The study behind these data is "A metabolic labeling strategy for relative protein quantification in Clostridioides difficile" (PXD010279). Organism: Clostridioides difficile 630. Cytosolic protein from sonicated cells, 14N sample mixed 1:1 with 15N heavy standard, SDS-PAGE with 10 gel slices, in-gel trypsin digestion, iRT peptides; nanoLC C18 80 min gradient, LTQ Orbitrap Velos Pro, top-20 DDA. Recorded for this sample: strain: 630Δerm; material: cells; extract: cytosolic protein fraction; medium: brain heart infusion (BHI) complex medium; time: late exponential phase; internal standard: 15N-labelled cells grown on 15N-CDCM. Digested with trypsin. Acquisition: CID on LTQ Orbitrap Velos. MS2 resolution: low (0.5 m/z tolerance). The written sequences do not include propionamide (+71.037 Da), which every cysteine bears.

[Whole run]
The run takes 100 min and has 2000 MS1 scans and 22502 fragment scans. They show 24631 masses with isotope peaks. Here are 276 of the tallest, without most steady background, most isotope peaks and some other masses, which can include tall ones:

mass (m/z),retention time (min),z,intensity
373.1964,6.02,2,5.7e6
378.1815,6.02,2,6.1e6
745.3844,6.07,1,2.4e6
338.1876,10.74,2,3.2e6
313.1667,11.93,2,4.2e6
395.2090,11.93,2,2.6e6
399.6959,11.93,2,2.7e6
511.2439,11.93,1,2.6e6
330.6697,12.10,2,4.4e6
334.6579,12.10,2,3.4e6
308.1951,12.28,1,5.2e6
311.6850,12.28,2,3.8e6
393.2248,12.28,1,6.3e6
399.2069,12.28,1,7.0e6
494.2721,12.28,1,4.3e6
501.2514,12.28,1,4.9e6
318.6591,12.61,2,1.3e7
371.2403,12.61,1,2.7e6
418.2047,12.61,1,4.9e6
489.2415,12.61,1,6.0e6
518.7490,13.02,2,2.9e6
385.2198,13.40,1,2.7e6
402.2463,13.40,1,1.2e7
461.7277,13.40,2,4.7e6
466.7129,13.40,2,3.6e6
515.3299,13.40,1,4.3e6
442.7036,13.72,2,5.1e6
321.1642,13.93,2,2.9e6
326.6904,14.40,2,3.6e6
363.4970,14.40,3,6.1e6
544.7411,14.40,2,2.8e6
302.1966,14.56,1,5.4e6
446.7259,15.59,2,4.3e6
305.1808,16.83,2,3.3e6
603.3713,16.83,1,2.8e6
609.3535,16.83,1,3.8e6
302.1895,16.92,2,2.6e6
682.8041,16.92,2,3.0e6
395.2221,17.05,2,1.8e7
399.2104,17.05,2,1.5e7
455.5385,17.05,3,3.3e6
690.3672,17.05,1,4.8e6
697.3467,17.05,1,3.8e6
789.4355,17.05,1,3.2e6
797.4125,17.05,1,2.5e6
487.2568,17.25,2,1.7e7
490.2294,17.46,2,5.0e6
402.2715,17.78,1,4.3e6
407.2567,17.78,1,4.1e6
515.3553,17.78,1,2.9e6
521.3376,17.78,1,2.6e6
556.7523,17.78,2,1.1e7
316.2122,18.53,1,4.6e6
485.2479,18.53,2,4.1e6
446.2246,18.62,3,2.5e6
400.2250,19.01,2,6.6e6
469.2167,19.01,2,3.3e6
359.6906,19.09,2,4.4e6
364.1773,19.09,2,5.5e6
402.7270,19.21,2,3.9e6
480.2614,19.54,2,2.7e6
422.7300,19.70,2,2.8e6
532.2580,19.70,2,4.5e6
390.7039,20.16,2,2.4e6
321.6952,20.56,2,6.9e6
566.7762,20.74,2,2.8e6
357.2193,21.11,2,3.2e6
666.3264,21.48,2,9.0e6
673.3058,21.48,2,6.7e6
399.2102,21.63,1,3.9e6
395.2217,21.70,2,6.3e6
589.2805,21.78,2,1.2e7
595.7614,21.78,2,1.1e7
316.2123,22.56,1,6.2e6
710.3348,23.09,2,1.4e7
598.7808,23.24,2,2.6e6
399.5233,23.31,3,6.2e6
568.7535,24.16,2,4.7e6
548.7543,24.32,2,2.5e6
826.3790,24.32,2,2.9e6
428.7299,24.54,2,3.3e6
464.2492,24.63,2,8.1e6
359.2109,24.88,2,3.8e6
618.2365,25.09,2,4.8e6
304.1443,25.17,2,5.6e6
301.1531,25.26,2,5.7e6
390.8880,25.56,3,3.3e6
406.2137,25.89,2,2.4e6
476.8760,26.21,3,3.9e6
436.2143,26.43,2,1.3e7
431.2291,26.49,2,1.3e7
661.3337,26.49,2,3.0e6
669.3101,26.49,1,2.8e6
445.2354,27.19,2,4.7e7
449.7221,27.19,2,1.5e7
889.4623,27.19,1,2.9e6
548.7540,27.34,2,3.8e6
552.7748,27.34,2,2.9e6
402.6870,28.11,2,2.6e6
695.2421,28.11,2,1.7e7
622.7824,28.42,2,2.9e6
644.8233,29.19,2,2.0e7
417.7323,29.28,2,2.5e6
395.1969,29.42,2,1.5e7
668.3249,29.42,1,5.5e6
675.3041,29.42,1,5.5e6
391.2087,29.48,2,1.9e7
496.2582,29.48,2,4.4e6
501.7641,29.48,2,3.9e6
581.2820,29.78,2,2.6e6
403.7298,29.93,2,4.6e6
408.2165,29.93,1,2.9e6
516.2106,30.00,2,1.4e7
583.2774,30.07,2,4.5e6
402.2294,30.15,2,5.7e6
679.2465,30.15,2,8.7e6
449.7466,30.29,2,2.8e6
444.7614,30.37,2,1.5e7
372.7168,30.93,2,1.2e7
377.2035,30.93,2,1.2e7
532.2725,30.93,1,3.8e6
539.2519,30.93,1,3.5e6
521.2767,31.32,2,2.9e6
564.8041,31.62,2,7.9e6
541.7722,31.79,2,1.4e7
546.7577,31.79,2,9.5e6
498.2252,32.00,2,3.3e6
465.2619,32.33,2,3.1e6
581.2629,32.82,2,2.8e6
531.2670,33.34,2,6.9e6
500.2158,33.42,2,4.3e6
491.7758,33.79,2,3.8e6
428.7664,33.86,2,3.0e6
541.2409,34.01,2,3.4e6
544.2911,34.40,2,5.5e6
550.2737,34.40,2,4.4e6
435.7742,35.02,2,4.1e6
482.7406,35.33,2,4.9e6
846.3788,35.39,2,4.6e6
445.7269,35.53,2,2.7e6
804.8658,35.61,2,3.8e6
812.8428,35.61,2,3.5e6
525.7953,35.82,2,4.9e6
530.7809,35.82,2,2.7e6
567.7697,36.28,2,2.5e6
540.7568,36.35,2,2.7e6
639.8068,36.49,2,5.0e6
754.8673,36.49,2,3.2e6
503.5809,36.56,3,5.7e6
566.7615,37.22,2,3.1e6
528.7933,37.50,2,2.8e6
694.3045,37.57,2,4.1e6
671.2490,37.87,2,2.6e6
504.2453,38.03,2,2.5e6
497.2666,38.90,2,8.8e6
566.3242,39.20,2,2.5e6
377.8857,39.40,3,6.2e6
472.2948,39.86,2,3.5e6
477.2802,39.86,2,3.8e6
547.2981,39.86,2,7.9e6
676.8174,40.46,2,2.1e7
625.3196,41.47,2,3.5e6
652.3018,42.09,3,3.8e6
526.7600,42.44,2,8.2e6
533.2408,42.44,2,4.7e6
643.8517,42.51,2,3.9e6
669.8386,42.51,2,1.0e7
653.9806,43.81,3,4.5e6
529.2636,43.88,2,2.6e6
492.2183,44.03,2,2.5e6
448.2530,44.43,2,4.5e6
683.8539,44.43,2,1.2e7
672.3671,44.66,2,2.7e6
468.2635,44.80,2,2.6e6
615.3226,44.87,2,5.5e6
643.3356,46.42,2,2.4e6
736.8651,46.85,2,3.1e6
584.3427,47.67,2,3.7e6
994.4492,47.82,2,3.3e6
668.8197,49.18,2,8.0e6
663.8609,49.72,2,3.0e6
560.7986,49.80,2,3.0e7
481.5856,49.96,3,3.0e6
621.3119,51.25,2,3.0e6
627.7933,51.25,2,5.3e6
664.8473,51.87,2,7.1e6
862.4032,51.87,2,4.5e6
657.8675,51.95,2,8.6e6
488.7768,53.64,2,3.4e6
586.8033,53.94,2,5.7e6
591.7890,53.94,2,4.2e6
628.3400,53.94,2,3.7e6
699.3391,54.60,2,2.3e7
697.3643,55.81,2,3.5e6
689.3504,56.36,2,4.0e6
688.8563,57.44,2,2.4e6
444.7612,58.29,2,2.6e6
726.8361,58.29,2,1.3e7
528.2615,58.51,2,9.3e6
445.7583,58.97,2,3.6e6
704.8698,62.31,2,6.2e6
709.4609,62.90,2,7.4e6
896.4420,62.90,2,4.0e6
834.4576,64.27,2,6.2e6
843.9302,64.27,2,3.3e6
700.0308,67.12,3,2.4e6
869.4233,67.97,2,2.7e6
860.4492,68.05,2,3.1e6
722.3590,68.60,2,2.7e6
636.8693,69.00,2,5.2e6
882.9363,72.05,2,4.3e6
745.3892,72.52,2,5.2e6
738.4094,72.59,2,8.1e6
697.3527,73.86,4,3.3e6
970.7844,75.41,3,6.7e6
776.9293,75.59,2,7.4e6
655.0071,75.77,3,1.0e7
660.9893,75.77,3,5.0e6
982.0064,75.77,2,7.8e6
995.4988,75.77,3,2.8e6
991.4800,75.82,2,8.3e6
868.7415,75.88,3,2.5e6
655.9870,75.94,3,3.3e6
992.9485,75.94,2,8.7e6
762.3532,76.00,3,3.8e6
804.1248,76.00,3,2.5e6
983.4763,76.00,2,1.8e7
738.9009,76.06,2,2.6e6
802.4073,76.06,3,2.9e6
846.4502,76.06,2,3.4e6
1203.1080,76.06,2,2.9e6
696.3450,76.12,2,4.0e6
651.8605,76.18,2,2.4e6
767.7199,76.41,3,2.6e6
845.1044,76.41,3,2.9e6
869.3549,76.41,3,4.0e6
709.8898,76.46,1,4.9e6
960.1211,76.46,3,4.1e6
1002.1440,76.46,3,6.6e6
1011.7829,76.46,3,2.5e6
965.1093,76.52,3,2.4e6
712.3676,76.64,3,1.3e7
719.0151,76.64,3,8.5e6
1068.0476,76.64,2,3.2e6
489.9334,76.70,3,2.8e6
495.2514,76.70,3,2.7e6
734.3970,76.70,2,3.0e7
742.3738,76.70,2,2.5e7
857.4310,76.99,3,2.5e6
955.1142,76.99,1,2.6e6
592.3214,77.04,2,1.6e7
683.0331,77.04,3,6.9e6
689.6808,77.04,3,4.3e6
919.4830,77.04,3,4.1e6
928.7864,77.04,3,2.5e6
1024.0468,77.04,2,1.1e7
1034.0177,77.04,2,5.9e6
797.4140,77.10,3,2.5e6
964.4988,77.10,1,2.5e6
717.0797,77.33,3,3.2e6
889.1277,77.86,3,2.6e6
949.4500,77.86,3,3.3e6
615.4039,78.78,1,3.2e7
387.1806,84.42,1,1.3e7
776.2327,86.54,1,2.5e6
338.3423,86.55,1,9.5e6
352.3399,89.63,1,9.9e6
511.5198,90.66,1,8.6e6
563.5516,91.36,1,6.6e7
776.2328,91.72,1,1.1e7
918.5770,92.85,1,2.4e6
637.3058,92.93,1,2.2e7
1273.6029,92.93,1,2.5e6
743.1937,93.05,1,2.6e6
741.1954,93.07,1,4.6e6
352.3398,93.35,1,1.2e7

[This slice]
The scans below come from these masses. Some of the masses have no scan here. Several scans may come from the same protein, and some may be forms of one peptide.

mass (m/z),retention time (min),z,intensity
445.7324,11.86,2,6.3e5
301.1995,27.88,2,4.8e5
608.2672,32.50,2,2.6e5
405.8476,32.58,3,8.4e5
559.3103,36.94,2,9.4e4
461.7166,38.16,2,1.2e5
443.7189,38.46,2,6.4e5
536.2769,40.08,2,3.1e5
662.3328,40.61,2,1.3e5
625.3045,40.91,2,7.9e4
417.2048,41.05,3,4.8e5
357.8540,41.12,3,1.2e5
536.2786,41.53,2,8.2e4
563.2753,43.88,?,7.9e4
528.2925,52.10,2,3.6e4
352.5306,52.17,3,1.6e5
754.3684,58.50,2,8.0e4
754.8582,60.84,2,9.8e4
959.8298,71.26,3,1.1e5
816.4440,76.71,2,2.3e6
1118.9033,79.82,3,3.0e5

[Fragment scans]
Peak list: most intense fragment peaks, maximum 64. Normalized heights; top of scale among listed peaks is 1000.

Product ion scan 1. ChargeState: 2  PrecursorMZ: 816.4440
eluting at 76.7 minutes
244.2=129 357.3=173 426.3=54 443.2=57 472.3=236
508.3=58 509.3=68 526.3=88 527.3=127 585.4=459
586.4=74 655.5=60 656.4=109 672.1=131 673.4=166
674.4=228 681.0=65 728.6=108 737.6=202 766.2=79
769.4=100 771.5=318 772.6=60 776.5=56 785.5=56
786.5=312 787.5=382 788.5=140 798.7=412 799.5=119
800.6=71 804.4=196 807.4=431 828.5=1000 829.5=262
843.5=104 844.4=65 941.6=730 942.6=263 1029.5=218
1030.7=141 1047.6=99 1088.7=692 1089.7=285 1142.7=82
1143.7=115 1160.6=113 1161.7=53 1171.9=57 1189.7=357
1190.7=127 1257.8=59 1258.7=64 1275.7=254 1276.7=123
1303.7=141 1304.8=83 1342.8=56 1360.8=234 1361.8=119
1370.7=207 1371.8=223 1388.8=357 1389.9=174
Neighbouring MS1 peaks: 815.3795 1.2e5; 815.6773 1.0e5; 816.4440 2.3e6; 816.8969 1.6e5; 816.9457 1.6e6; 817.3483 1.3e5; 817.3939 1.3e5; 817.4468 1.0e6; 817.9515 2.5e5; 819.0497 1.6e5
Ion assignments: 244.2 [y(2) or a(3)] | 357.3 [y(3)] | 426.3 [b(5)-NH3] | 443.2 [b(5)] | 472.3 [y(4)] | 526.3 [b(6)-H2O] | 527.3 [b(6)-NH3] | 585.4 [y(5)] | 672.1 [y(12)-H2O(2+)] | 673.4 [b(7)-H2O] | 674.4 [b(7)-NH3] | 681.0 [y(12)(2+)] | 737.6 [y(13)(2+)] | 766.2 [y(14)(2+)] | 771.5 [y(6)] | 772.6 [y(6) M+1] | 776.5 [a(8)] | 786.5 [b(8)-H2O] | 787.5 [b(8)-NH3] | 788.5 [b(8)-NH3 M+1] | 804.4 [b(8)] | 807.4 [p-H2O(2+)] | 828.5 [y(7)] | 829.5 [y(7) M+1] | 843.5 [b(9)-H2O] | 941.6 [y(8)] | 942.6 [y(8) M+1] | 1029.5 [b(10)-H2O] | 1030.7 [b(10)-H2O M+1] | 1047.6 [b(10)] | 1088.7 [y(9)] | 1089.7 [y(9) M+1] | 1142.7 [b(11)-H2O] | 1143.7 [b(11)-NH3] | 1160.6 [b(11)] | 1161.7 [b(11) M+1] | 1189.7 [y(10)] | 1190.7 [y(10) M+1] | 1257.8 [b(12)-H2O] | 1258.7 [b(12)-NH3] | 1275.7 [b(12)] | 1276.7 [b(12) M+1] | 1303.7 [y(11)] | 1304.8 [y(11) M+1] | 1342.8 [y(12)-H2O] | 1360.8 [y(12)] | 1361.8 [y(12) M+1] | 1370.7 [b(13)-H2O] | 1371.8 [b(13)-NH3] | 1388.8 [b(13)] | 1389.9 [b(13) M+1]
Call: TGLGNTFLGWIDLPK (99%)
Protein: Glucose-6-phosphate isomerase (pgi, Q180C9)

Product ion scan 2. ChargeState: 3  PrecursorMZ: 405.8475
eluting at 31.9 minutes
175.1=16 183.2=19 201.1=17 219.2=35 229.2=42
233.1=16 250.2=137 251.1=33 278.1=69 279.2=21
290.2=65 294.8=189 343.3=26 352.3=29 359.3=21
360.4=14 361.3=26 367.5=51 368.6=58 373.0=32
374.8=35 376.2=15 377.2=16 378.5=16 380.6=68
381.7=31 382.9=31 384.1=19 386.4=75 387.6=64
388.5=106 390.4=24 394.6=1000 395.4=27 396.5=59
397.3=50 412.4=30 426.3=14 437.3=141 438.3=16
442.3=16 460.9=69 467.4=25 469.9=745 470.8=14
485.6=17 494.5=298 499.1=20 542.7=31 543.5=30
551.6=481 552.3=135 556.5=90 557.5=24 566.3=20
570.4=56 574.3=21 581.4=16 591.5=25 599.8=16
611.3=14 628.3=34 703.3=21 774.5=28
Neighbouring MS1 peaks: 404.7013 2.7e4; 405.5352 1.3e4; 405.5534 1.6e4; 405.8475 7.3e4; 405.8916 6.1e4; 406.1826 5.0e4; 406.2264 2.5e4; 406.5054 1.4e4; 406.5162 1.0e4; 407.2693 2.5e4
Ion assignments: 250.2 [a(2)] | 278.1 [b(2)] | 290.2 [y(2)] | 390.4 [b(6)(2+)] | 412.4 [y(6)(2+)] | 437.3 [y(3)] | 438.3 [y(3) M+1] | 469.9 [y(7)(2+)] | 551.6 [y(8)(2+)] | 566.3 [y(4)]
Call: NYDKEEFDR (99%)
Protein: Glucose-6-phosphate isomerase (pgi, Q180C9)

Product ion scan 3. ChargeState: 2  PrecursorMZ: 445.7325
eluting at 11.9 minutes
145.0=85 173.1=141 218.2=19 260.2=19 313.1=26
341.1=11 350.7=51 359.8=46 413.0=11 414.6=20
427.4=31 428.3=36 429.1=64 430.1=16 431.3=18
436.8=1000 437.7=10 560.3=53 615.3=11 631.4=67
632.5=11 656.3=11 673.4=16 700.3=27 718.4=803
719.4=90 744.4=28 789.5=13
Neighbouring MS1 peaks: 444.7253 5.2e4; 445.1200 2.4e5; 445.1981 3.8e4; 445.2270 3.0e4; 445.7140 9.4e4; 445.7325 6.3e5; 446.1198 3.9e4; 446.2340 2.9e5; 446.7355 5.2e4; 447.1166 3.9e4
Ion assignments: 145.0 [a(2)] | 173.1 [b(2)] | 218.2 [y(2)] | 313.1 [b(4)-H2O] | 350.7 [y(7)-H2O(2+)] | 359.8 [y(7)(2+)] | 436.8 [p-H2O(2+)] | 560.3 [y(5)] | 631.4 [y(6)] | 632.5 [y(6) M+1] | 673.4 [b(7)] | 700.3 [y(7)-H2O] | 718.4 [y(7)] | 719.4 [y(7) M+1] | 744.4 [b(8)]
Call: TASAENVAK (99%)
Protein: SpoOJ/ParA/ParB/repB family protein (CD630_09960, Q18AJ7)

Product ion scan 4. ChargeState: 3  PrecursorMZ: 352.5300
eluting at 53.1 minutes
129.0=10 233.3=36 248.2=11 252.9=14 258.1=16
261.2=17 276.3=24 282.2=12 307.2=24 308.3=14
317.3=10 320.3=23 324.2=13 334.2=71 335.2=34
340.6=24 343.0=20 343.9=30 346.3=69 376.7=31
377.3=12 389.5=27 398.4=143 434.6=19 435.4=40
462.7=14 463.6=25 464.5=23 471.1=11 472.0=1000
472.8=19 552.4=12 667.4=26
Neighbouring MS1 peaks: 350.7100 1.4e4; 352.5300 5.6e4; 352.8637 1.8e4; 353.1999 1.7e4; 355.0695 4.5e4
Ion assignments: 233.3 [a(2)] | 276.3 [y(2)] | 398.4 [y(6)(2+)] | 472.0 [y(7)(2+)] | 552.4 [y(4)]
Call: IFKDYLEK (99%)
Protein: Glucose-6-phosphate isomerase (pgi, Q180C9)

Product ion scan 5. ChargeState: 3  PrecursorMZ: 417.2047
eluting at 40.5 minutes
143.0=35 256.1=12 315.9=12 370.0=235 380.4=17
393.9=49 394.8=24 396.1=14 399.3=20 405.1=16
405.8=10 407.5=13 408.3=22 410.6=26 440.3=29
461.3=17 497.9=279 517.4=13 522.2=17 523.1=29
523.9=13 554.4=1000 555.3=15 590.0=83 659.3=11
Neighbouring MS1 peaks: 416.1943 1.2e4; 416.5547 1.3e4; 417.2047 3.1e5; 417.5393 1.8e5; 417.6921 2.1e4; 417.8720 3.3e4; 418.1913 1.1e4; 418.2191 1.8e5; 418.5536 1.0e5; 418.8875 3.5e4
Ion assignments: 143.0 [b(2)] | 370.0 [y(9)(3+)] | 393.9 [y(10)(3+)] | 440.3 [y(7)(2+)] | 497.9 [y(8)(2+)] | 554.4 [y(9)(2+)] | 590.0 [y(10)(2+)]
Call: AAIDM[Oxidation]VSHSFR (90%)
Protein: Glucose-6-phosphate isomerase (pgi, Q180C9)

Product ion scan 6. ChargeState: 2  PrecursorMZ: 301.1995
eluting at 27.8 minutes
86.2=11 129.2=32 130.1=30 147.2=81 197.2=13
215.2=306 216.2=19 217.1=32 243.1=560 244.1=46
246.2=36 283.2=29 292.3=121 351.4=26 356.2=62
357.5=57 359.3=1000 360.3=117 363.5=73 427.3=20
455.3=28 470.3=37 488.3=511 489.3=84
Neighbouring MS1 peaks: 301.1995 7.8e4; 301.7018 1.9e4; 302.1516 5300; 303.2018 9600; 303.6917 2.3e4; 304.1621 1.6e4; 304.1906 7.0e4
Ion assignments: none made
Call: unassigned

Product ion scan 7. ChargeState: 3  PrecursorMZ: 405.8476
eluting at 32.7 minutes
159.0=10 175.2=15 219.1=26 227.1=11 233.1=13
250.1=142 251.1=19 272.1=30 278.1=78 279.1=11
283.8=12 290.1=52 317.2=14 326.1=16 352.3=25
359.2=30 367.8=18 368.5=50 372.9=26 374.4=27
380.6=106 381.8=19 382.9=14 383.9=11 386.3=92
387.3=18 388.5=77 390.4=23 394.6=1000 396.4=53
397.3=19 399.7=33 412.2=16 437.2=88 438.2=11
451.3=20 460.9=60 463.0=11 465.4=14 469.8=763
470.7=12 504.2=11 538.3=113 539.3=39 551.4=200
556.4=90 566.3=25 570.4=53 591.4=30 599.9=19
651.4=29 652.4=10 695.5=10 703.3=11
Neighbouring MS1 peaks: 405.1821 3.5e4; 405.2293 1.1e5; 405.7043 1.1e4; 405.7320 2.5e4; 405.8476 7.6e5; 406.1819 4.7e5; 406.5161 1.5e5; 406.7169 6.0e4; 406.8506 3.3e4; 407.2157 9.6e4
Same precursor as scan 2. The peaks in common include that scan's b(2), b(6)(2+), y(2), y(3), y(4), y(7)(2+) and y(8)(2+).
Ion assignments: 219.1 [y(3)(2+)] | 250.1 [a(2)] | 272.1 [y(2)-H2O] | 278.1 [b(2)] | 290.1 [y(2)] | 390.4 [b(6)(2+)] | 437.2 [y(3)] | 438.2 [y(3) M+1] | 469.8 [y(7)(2+)] | 551.4 [y(8)(2+)] | 566.3 [y(4)]
Call: NYDKEEFDR (99%)
Protein: Glucose-6-phosphate isomerase (pgi, Q180C9)

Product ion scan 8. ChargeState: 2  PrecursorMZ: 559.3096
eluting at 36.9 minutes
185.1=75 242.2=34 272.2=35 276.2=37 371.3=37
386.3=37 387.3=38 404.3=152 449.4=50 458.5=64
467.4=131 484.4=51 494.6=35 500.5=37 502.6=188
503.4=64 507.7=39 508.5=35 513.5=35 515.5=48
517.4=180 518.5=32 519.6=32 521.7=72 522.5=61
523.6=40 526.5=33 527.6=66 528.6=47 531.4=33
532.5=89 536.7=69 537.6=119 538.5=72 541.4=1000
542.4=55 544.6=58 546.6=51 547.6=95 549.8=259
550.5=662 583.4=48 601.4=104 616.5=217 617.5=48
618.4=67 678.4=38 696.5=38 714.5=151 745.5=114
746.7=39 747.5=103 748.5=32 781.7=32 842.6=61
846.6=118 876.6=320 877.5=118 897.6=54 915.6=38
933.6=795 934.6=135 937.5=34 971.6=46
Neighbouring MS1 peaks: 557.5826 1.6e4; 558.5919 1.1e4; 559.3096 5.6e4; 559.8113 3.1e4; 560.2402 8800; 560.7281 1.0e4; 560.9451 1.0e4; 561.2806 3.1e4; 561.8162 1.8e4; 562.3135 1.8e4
Ion assignments: 185.1 [b(2)] | 272.2 [b(3)] | 276.2 [y(2)] | 386.3 [y(3)-H2O] | 387.3 [y(3)-NH3] | 404.3 [y(3)] | 467.4 [y(8)(2+)] | 484.4 [b(5)-H2O] | 517.4 [y(4)] | 518.5 [y(4) M+1] | 550.5 [p-H2O(2+)] | 583.4 [b(6)-H2O] | 601.4 [b(6)] | 616.5 [y(5)] | 617.5 [y(5) M+1] | 696.5 [b(7)-H2O] | 714.5 [b(7)] | 745.5 [y(6)] | 746.7 [y(6) M+1] | 842.6 [b(8)] | 846.6 [y(7)] | 915.6 [y(8)-H2O] | 933.6 [y(8)] | 934.6 [y(8) M+1] | 971.6 [b(9)]
Call: AISTEVLQEK (99%)
Protein: Thiosulfate sulfurtransferase (CD630_01210, Q18CL3)

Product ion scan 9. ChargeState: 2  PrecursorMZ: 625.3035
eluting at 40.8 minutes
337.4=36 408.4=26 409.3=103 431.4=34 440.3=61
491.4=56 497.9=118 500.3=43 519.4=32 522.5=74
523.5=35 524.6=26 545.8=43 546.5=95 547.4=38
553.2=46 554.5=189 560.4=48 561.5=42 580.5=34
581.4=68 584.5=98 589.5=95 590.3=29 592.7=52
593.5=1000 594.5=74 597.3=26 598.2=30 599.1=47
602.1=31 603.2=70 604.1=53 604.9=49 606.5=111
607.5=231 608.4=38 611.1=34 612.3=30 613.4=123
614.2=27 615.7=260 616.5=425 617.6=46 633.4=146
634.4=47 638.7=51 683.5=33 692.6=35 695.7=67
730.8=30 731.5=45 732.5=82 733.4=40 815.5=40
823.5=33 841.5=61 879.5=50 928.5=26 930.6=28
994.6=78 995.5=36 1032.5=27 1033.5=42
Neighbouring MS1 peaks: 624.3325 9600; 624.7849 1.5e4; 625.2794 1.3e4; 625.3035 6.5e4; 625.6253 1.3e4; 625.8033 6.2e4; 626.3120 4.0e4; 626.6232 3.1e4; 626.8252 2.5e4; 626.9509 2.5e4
Ion assignments: 409.3 [y(3)] | 497.9 [y(8)(2+)] | 500.3 [b(5)-H2O] | 546.5 [y(4)] | 547.4 [y(4) M+1] | 554.5 [y(9)(2+)] | 616.5 [p-H2O(2+)] | 633.4 [y(5)] | 634.4 [y(5) M+1] | 732.5 [y(6)] | 733.4 [y(6) M+1] | 823.5 [b(8)-H2O] | 841.5 [b(8)] | 879.5 [y(7)] | 928.5 [b(9)] | 994.6 [y(8)] | 995.5 [y(8) M+1]
Call: AAIDM[Oxidation]VSHSFR (99%)
Protein: Glucose-6-phosphate isomerase (pgi, Q180C9)

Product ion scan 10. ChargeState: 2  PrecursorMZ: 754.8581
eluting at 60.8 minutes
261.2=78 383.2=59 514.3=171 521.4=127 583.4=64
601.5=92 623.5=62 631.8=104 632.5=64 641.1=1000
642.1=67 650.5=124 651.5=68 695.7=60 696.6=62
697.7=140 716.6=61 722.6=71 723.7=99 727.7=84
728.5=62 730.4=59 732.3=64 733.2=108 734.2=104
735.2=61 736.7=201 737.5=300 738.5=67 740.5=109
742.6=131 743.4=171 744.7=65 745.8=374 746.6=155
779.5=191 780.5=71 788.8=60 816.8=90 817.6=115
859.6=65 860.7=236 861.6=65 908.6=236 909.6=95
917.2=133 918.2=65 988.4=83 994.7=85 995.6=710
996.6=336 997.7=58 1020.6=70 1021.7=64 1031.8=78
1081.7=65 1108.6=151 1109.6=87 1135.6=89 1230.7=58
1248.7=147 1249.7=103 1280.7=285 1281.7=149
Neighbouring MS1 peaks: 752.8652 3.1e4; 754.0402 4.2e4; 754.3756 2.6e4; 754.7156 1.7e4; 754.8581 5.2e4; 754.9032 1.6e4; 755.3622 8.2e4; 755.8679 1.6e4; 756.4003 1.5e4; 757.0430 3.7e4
Ion assignments: 261.2 [y(2)] | 383.2 [b(4)-H2O] | 514.3 [b(5)] | 521.4 [y(4)] | 583.4 [b(6)-H2O] | 601.5 [b(6)] | 632.5 [y(5)-H2O] | 641.1 [y(11)(2+)] | 650.5 [y(5)] | 651.5 [y(5) M+1] | 697.7 [y(12)(2+)] | 730.4 [b(7)] | 745.8 [p-H2O(2+)] | 779.5 [y(6)] | 780.5 [y(6) M+1] | 859.6 [b(8)] | 908.6 [y(7)] | 909.6 [y(7) M+1] | 988.4 [b(9)] | 995.6 [y(8)] | 996.6 [y(8) M+1] | 1108.6 [y(9)] | 1109.6 [y(9) M+1] | 1135.6 [b(10)] | 1230.7 [b(11)-H2O] | 1248.7 [b(11)] | 1249.7 [b(11) M+1] | 1280.7 [y(11)] | 1281.7 [y(11) M+1]
Call: DLN[Deamidated]GLSEEEFINK (95%)
Protein: SpoOJ/ParA/ParB/repB family protein (CD630_09960, Q18AJ7)

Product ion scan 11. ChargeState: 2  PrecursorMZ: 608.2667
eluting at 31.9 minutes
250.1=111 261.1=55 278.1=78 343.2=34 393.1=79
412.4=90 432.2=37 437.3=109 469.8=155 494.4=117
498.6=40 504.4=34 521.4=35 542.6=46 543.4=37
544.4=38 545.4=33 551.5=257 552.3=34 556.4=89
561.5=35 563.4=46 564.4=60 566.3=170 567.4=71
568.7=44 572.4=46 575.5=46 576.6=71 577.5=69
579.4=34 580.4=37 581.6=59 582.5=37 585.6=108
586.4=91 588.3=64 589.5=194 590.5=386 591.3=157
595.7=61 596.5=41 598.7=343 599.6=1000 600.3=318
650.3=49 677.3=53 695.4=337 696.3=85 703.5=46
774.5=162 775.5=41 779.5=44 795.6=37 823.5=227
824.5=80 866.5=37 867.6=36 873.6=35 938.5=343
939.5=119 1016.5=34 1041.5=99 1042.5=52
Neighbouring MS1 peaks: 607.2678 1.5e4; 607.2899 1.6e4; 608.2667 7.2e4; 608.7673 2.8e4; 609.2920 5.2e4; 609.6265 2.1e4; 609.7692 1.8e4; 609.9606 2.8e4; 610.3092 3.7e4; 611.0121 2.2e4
Same neutral mass as scan 2, in a different charge state and at about the same time. Recurring here: that scan's b(2), y(3), y(4), y(6)(2+), y(7)(2+) and y(8)(2+).
Ion assignments: 250.1 [a(2)] | 261.1 [b(2)-NH3] | 278.1 [b(2)] | 393.1 [b(3)] | 412.4 [y(6)(2+)] | 437.3 [y(3)] | 469.8 [y(7)(2+)] | 504.4 [b(4)-NH3] | 521.4 [b(4)] | 551.5 [y(8)(2+)] | 566.3 [y(4)] | 567.4 [y(4) M+1] | 599.6 [p-H2O(2+)] | 650.3 [b(5)] | 677.3 [y(5)-H2O] | 695.4 [y(5)] | 696.3 [y(5) M+1] | 779.5 [b(6)] | 823.5 [y(6)] | 824.5 [y(6) M+1] | 938.5 [y(7)] | 939.5 [y(7) M+1] | 1041.5 [b(8)] | 1042.5 [b(8) M+1]
Call: NYDKEEFDR (99%)
Protein: Glucose-6-phosphate isomerase (pgi, Q180C9)

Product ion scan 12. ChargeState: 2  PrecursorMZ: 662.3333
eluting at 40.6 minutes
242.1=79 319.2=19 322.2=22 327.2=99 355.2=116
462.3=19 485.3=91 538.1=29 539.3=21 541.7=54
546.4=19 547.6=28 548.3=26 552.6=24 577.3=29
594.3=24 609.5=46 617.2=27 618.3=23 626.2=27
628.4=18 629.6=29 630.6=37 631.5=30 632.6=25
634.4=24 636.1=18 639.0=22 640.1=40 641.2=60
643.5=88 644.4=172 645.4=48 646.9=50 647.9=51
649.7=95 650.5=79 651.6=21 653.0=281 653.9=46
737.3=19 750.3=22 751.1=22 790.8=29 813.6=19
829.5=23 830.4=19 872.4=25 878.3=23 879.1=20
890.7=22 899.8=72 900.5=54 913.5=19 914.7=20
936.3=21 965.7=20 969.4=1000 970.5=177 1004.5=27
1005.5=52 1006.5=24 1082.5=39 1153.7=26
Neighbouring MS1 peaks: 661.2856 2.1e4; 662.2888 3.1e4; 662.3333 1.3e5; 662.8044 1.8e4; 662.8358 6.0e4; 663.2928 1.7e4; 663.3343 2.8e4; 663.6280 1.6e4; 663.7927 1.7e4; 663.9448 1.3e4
Ion assignments: 242.1 [b(3)] | 327.2 [a(4)] | 355.2 [b(4)] | 485.3 [y(8)(2+)] | 541.7 [y(9)(2+)] | 594.3 [y(5)] | 653.0 [p-H2O(2+)] | 829.5 [b(8)] | 872.4 [y(7)] | 969.4 [y(8)] | 970.5 [y(8) M+1] | 1082.5 [y(9)] | 1153.7 [y(10)]
Call: VAALPYDVM[Oxidation]NSK (99%)
Protein: SpoOJ/ParA/ParB/repB family protein (CD630_09960, Q18AJ7)

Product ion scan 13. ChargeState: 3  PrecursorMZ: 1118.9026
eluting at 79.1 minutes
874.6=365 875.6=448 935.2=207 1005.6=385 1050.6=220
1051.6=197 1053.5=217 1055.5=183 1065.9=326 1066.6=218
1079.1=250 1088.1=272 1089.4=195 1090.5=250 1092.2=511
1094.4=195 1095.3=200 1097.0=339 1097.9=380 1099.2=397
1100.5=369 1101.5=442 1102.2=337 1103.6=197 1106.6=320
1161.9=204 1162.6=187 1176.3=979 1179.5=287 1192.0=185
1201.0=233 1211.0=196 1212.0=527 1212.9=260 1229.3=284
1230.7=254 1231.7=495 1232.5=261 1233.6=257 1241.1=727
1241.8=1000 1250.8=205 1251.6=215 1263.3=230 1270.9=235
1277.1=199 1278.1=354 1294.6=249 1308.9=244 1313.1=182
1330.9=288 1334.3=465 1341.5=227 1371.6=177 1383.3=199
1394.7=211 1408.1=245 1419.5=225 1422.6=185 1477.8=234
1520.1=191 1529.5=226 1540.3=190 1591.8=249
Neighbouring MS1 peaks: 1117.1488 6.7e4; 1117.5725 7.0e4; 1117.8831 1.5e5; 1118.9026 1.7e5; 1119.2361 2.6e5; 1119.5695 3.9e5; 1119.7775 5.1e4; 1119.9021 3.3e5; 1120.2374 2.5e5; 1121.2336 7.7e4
Ion assignments: none made
Call: none found

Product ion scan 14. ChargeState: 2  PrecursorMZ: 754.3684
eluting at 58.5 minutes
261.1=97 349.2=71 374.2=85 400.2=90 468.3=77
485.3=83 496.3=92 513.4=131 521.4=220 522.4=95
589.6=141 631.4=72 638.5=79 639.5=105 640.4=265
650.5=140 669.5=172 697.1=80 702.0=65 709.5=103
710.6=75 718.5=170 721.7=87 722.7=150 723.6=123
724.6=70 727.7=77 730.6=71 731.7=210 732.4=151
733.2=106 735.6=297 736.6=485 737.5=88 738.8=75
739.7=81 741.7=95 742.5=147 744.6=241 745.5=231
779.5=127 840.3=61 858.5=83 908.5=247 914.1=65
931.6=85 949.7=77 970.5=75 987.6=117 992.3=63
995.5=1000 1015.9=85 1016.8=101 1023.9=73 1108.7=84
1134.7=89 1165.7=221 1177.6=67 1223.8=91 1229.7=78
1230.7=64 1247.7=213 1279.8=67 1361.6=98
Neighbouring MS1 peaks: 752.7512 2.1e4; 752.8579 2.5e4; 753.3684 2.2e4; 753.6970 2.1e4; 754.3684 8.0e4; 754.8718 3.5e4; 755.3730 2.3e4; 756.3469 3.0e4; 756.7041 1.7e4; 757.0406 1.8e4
Relative to scan 10, the neutral mass is about 0.98 Da lighter. Shared peaks include that scan's y(2), y(4), y(5), y(6), y(7), y(8) and y(9).
Ion assignments: 261.1 [y(2)] | 374.2 [y(3)] | 400.2 [b(4)] | 485.3 [a(5)] | 496.3 [b(5)-NH3] | 513.4 [b(5)] | 521.4 [y(4)] | 522.4 [y(4) M+1] | 631.4 [y(11)-H2O(2+)] | 640.4 [y(11)(2+)] | 650.5 [y(5)] | 697.1 [y(12)(2+)] | 779.5 [y(6)] | 840.3 [b(8)-H2O] | 858.5 [b(8)] | 908.5 [y(7)] | 970.5 [b(9)-NH3] | 987.6 [b(9)] | 995.5 [y(8)] | 1108.7 [y(9)] | 1134.7 [b(10)] | 1165.7 [y(10)] | 1229.7 [b(11)-H2O] | 1247.7 [b(11)] | 1279.8 [y(11)] | 1361.6 [b(12)]
Call: DLNGLSEEEFINK (99%)
Protein: SpoOJ/ParA/ParB/repB family protein (CD630_09960, Q18AJ7)

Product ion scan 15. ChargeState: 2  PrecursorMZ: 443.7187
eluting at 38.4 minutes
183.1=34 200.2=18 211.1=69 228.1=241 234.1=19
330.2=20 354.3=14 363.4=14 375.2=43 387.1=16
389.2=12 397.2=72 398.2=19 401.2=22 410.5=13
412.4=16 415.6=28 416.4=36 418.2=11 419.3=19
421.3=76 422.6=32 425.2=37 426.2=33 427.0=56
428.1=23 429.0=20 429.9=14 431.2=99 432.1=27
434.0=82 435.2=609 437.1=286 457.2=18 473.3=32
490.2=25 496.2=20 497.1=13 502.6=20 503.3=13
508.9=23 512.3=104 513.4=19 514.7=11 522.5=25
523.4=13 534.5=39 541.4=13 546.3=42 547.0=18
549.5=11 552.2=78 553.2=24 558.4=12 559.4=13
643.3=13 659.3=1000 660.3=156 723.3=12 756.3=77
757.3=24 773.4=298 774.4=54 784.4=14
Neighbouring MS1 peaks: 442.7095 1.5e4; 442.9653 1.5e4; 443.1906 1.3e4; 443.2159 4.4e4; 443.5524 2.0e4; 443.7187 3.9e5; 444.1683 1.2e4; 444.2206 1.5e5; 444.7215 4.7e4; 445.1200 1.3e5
Ion assignments: 211.1 [b(2)-NH3] | 228.1 [b(2)] | 375.2 [b(3)] | 397.2 [y(3)] | 398.2 [y(3) M+1] | 435.2 [p-H2O(2+)] | 473.3 [b(4)-NH3] | 490.2 [b(4)] | 512.3 [y(4)] | 513.4 [y(4) M+1] | 659.3 [y(5)] | 660.3 [y(5) M+1] | 756.3 [y(6)-NH3] | 757.3 [y(6)-NH3 M+1] | 773.4 [y(6)] | 774.4 [y(6) M+1]
Call: INFDYSK (99%)
Protein: Glucose-6-phosphate isomerase (pgi, Q180C9)

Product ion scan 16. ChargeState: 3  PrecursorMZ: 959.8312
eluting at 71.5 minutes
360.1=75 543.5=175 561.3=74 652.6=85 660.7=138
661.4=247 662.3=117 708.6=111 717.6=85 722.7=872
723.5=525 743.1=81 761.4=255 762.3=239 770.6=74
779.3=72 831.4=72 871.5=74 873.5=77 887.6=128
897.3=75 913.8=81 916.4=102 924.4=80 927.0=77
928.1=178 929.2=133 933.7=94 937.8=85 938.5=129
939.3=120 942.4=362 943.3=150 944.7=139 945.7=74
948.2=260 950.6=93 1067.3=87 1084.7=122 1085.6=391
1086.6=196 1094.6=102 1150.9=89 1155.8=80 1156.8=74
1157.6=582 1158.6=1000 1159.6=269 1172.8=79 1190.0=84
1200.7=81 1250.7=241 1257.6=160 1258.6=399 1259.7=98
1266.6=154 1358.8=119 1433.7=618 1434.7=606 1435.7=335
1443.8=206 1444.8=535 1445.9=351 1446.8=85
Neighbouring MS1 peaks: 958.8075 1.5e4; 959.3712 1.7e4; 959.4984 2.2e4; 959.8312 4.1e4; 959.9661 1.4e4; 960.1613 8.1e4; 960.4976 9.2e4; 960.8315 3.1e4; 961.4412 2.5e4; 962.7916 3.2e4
Ion assignments: none made
Call: unidentified

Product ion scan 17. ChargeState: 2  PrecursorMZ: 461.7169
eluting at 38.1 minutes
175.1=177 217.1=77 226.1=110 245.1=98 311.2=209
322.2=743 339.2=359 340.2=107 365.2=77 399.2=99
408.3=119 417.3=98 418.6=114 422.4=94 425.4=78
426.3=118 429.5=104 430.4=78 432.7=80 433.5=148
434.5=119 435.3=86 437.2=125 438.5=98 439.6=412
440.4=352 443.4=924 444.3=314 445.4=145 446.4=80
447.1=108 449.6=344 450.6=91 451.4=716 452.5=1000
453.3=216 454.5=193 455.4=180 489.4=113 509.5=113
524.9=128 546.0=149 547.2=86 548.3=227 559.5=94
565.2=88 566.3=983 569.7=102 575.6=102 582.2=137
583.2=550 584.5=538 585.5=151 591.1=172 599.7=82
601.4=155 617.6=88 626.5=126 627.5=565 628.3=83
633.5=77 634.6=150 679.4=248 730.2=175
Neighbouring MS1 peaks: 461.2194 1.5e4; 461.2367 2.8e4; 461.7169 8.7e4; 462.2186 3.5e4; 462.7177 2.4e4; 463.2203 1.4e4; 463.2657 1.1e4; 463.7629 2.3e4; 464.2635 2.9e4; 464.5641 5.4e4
Ion assignments: 175.1 [y(1)] | 226.1 [b(2)-H2O] | 322.2 [y(2)] | 339.2 [b(3)-H2O] | 451.4 [y(3)] | 452.5 [p-H2O(2+)] | 548.3 [y(4)-H2O] | 566.3 [y(4)] | 601.4 [b(5)] | 679.4 [y(5)]
Call: ENLDEFR (99%)
Protein: SpoOJ/ParA/ParB/repB family protein (CD630_09960, Q18AJ7)

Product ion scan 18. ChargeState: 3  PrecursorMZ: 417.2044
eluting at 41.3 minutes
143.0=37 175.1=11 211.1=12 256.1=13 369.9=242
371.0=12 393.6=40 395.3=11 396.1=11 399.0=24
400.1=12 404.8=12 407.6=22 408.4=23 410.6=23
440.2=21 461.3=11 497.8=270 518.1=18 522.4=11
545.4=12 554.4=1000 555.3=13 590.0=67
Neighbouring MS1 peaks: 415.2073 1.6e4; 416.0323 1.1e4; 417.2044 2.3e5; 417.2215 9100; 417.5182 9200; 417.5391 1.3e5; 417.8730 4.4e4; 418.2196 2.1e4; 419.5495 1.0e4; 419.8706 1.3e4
Same precursor as scan 5. The peaks in common include that scan's b(2), y(7)(2+), y(8)(2+), y(9)(2+), y(9)(3+), y(10)(2+) and y(10)(3+).
Ion assignments: 143.0 [b(2)] | 369.9 [y(9)(3+)] | 393.6 [y(10)(3+)] | 440.2 [y(7)(2+)] | 497.8 [y(8)(2+)] | 554.4 [y(9)(2+)] | 590.0 [y(10)(2+)]
Call: AAIDM[Oxidation]VSHSFR (99%)
Protein: Glucose-6-phosphate isomerase (pgi, Q180C9)

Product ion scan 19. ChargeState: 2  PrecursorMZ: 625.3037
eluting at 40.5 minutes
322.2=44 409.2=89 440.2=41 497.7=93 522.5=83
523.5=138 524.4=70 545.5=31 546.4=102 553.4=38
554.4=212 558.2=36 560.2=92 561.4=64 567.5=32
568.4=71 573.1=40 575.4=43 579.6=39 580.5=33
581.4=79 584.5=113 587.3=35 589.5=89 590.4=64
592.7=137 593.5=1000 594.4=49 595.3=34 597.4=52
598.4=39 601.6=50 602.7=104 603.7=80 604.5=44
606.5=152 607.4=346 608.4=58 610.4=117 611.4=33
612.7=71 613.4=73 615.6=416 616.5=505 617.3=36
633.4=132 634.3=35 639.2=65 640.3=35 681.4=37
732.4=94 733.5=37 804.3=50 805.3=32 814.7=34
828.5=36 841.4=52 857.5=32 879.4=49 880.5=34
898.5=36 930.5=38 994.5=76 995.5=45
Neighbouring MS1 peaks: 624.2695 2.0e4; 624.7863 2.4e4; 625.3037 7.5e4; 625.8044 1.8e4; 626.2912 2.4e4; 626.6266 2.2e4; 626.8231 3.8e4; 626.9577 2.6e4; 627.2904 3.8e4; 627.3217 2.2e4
Same precursor as scan 9 and at about the same time. Recurring here: scan 9's y(3), y(4), y(5), y(6), y(7), y(8), y(8)(2+) and y(9)(2+).
Ion assignments: 322.2 [y(2)] | 409.2 [y(3)] | 497.7 [y(8)(2+)] | 546.4 [y(4)] | 554.4 [y(9)(2+)] | 616.5 [p-H2O(2+)] | 633.4 [y(5)] | 634.3 [y(5) M+1] | 732.4 [y(6)] | 733.5 [y(6) M+1] | 841.4 [b(8)] | 879.4 [y(7)] | 880.5 [y(7) M+1] | 994.5 [y(8)] | 995.5 [y(8) M+1]
Call: AAIDM[Oxidation]VSHSFR (99%)
Protein: Glucose-6-phosphate isomerase (pgi, Q180C9)

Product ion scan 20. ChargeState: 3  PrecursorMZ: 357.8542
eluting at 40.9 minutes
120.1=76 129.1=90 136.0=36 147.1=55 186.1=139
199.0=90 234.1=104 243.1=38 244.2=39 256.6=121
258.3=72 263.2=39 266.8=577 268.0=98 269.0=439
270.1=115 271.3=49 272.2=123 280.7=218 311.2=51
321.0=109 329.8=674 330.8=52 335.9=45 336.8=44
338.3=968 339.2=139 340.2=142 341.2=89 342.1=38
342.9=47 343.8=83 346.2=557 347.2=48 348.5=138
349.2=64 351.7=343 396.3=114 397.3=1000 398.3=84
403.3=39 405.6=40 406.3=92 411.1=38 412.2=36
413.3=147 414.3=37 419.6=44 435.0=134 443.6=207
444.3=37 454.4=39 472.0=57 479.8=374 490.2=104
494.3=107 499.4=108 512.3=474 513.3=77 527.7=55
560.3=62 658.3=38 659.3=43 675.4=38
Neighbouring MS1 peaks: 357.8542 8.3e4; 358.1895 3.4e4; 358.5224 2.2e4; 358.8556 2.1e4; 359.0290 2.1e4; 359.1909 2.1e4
Against scan 15, this peptide measures about 185.12 Da heavier. Shared peaks include that scan's y(3), y(4) and y(5). Shifted by that mass: that scan's b(2) to 413.3 (b(4) here), b(3) to 560.3 (b(5) here), b(4) to 675.4 (b(6) here).
Ion assignments: 120.1 [imm(F)] | 129.1 [y(1)-H2O] | 136.0 [imm(Y)] | 147.1 [y(1)] | 186.1 [b(2)] | 234.1 [y(2)] | 256.6 [y(4)(2+)] | 271.3 [a(3)] | 280.7 [b(5)(2+)] | 338.3 [b(6)(2+)] | 397.3 [y(3)] | 398.3 [y(3) M+1] | 413.3 [b(4)] | 414.3 [b(4) M+1] | 443.6 [y(7)(2+)] | 512.3 [y(4)] | 513.3 [y(4) M+1] | 560.3 [b(5)] | 659.3 [y(5)] | 675.4 [b(6)]
Call: GKINFDYSK (99%)
Protein: Glucose-6-phosphate isomerase (pgi, Q180C9)

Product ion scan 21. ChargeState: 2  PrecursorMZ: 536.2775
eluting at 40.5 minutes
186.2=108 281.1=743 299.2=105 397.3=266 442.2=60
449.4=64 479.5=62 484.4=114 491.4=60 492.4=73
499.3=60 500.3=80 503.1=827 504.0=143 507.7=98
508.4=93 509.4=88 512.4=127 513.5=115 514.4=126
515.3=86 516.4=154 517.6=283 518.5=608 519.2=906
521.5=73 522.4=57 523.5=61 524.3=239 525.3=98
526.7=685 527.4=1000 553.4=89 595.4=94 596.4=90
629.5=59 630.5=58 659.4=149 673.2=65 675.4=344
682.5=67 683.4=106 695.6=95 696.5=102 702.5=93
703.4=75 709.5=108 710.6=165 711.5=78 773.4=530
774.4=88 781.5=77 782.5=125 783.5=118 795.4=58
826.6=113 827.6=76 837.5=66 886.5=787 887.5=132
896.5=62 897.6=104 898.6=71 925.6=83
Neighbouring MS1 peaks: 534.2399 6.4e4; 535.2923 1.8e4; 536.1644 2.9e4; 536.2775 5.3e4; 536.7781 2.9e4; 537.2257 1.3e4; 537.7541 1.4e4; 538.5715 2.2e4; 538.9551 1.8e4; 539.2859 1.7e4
The same neutral mass as scan 20, at another charge and at about the same time. The peaks in common include scan 20's b(2), b(6), y(3), y(4) and y(5).
Ion assignments: 186.2 [b(2)] | 299.2 [b(3)] | 397.3 [y(3)] | 512.4 [y(4)] | 527.4 [p-H2O(2+)] | 659.4 [y(5)] | 675.4 [b(6)] | 773.4 [y(6)] | 774.4 [y(6) M+1] | 886.5 [y(7)] | 887.5 [y(7) M+1] | 925.6 [b(8)]
Call: GKINFDYSK (99%)
Protein: Glucose-6-phosphate isomerase (pgi, Q180C9)

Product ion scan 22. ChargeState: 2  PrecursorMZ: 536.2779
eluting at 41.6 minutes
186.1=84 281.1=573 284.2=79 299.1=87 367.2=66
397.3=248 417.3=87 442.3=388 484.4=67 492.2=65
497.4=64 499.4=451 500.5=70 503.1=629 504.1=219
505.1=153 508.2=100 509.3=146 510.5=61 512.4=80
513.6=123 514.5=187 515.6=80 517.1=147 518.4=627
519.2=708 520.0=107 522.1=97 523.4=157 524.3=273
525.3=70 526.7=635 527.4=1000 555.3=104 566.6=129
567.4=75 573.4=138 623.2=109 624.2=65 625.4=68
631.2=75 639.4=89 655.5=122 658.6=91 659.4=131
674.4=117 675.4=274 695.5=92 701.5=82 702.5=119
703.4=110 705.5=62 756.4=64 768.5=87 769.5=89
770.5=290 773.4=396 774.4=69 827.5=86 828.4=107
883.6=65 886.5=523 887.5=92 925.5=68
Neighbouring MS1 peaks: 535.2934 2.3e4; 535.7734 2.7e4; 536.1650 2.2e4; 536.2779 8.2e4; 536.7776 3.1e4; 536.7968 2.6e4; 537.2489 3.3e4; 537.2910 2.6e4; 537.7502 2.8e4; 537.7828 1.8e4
The same neutral mass as scan 20, at another charge. Recurring here: that scan's b(2), b(6), y(3), y(4) and y(5).
Ion assignments: 186.1 [b(2)] | 299.1 [b(3)] | 397.3 [y(3)] | 512.4 [y(4)] | 527.4 [p-H2O(2+)] | 659.4 [y(5)] | 675.4 [b(6)] | 756.4 [y(6)-NH3] | 773.4 [y(6)] | 774.4 [y(6) M+1] | 886.5 [y(7)] | 887.5 [y(7) M+1] | 925.5 [b(8)]
Call: GKINFDYSK (99%)
Protein: Glucose-6-phosphate isomerase (pgi, Q180C9)

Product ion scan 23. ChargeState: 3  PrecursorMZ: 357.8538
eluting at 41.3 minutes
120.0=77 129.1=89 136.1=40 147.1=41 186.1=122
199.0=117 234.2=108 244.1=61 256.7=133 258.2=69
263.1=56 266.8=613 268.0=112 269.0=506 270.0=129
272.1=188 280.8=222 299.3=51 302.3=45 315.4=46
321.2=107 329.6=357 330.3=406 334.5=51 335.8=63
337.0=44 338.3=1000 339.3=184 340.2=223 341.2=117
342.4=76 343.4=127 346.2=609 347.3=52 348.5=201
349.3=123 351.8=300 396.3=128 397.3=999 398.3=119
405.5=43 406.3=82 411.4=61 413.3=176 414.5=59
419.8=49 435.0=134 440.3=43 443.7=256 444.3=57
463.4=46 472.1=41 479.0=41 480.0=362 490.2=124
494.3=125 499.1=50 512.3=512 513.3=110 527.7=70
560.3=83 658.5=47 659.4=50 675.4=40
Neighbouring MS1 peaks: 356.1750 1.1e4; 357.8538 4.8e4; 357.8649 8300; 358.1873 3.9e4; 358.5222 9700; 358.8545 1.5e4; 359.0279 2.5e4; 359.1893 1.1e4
The same neutral mass as scan 21, at another charge. The peaks in common include scan 21's b(2), b(3), b(6), y(3), y(4) and y(5).
Ion assignments: 120.0 [imm(F)] | 129.1 [y(1)-H2O] | 136.1 [imm(Y)] | 147.1 [y(1)] | 186.1 [b(2)] | 234.2 [y(2)] | 256.7 [y(4)(2+)] | 280.8 [b(5)(2+)] | 299.3 [b(3)] | 330.3 [y(5)(2+)] | 338.3 [b(6)(2+)] | 397.3 [y(3)] | 398.3 [y(3) M+1] | 413.3 [b(4)] | 414.5 [b(4) M+1] | 419.8 [b(7)(2+)] | 443.7 [y(7)(2+)] | 463.4 [b(8)(2+)] | 512.3 [y(4)] | 513.3 [y(4) M+1] | 560.3 [b(5)] | 659.4 [y(5)] | 675.4 [b(6)]
Call: GKINFDYSK (99%)
Protein: Glucose-6-phosphate isomerase (pgi, Q180C9)

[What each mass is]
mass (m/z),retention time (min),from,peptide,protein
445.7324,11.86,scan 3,TASAENVAK,SpoOJ/ParA/ParB/repB family protein (Q18AJ7)
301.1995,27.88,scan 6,unknown,-
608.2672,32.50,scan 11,NYDKEEFDR,pgi
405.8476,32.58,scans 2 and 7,NYDKEEFDR,pgi
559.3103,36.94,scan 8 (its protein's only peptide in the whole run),AISTEVLQEK,Thiosulfate sulfurtransferase (Q18CL3) (rests on one peptide)
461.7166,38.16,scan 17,ENLDEFR,SpoOJ/ParA/ParB/repB family protein (Q18AJ7)
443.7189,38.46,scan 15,INFDYSK,pgi
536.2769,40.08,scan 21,GKINFDYSK,pgi
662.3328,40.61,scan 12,VAALPYDVM[Oxidation]NSK,SpoOJ/ParA/ParB/repB family protein (Q18AJ7)
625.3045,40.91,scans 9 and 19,AAIDM[Oxidation]VSHSFR,pgi
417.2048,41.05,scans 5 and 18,AAIDM[Oxidation]VSHSFR,pgi
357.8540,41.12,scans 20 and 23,GKINFDYSK,pgi
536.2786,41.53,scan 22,GKINFDYSK,pgi
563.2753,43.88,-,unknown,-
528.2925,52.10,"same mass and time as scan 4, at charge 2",IFKDYLEK,pgi
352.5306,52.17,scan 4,IFKDYLEK,pgi
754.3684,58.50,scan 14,DLNGLSEEEFINK,SpoOJ/ParA/ParB/repB family protein (Q18AJ7)
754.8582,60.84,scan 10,DLN[Deamidated]GLSEEEFINK,SpoOJ/ParA/ParB/repB family protein (Q18AJ7)
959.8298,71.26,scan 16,unknown,-
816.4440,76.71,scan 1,TGLGNTFLGWIDLPK,pgi
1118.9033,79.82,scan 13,unknown,-

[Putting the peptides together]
- Scans 1, 2, 4, 5, 7, 9, 11, 15, 18, 19, 20, 21, 22 and 23: 6 peptides of Glucose-6-phosphate isomerase (pgi, Q180C9). These scans cover residues 2-10, 38-61, 90-100 and 157-164 of its 449 residues.
- Scans 3, 10, 12, 14 and 17: 4 peptides of SpoOJ/ParA/ParB/repB family protein (CD630_09960, Q18AJ7). These scans cover residues 20-31, 71-77, 215-223 and 262-274 of its 416 residues.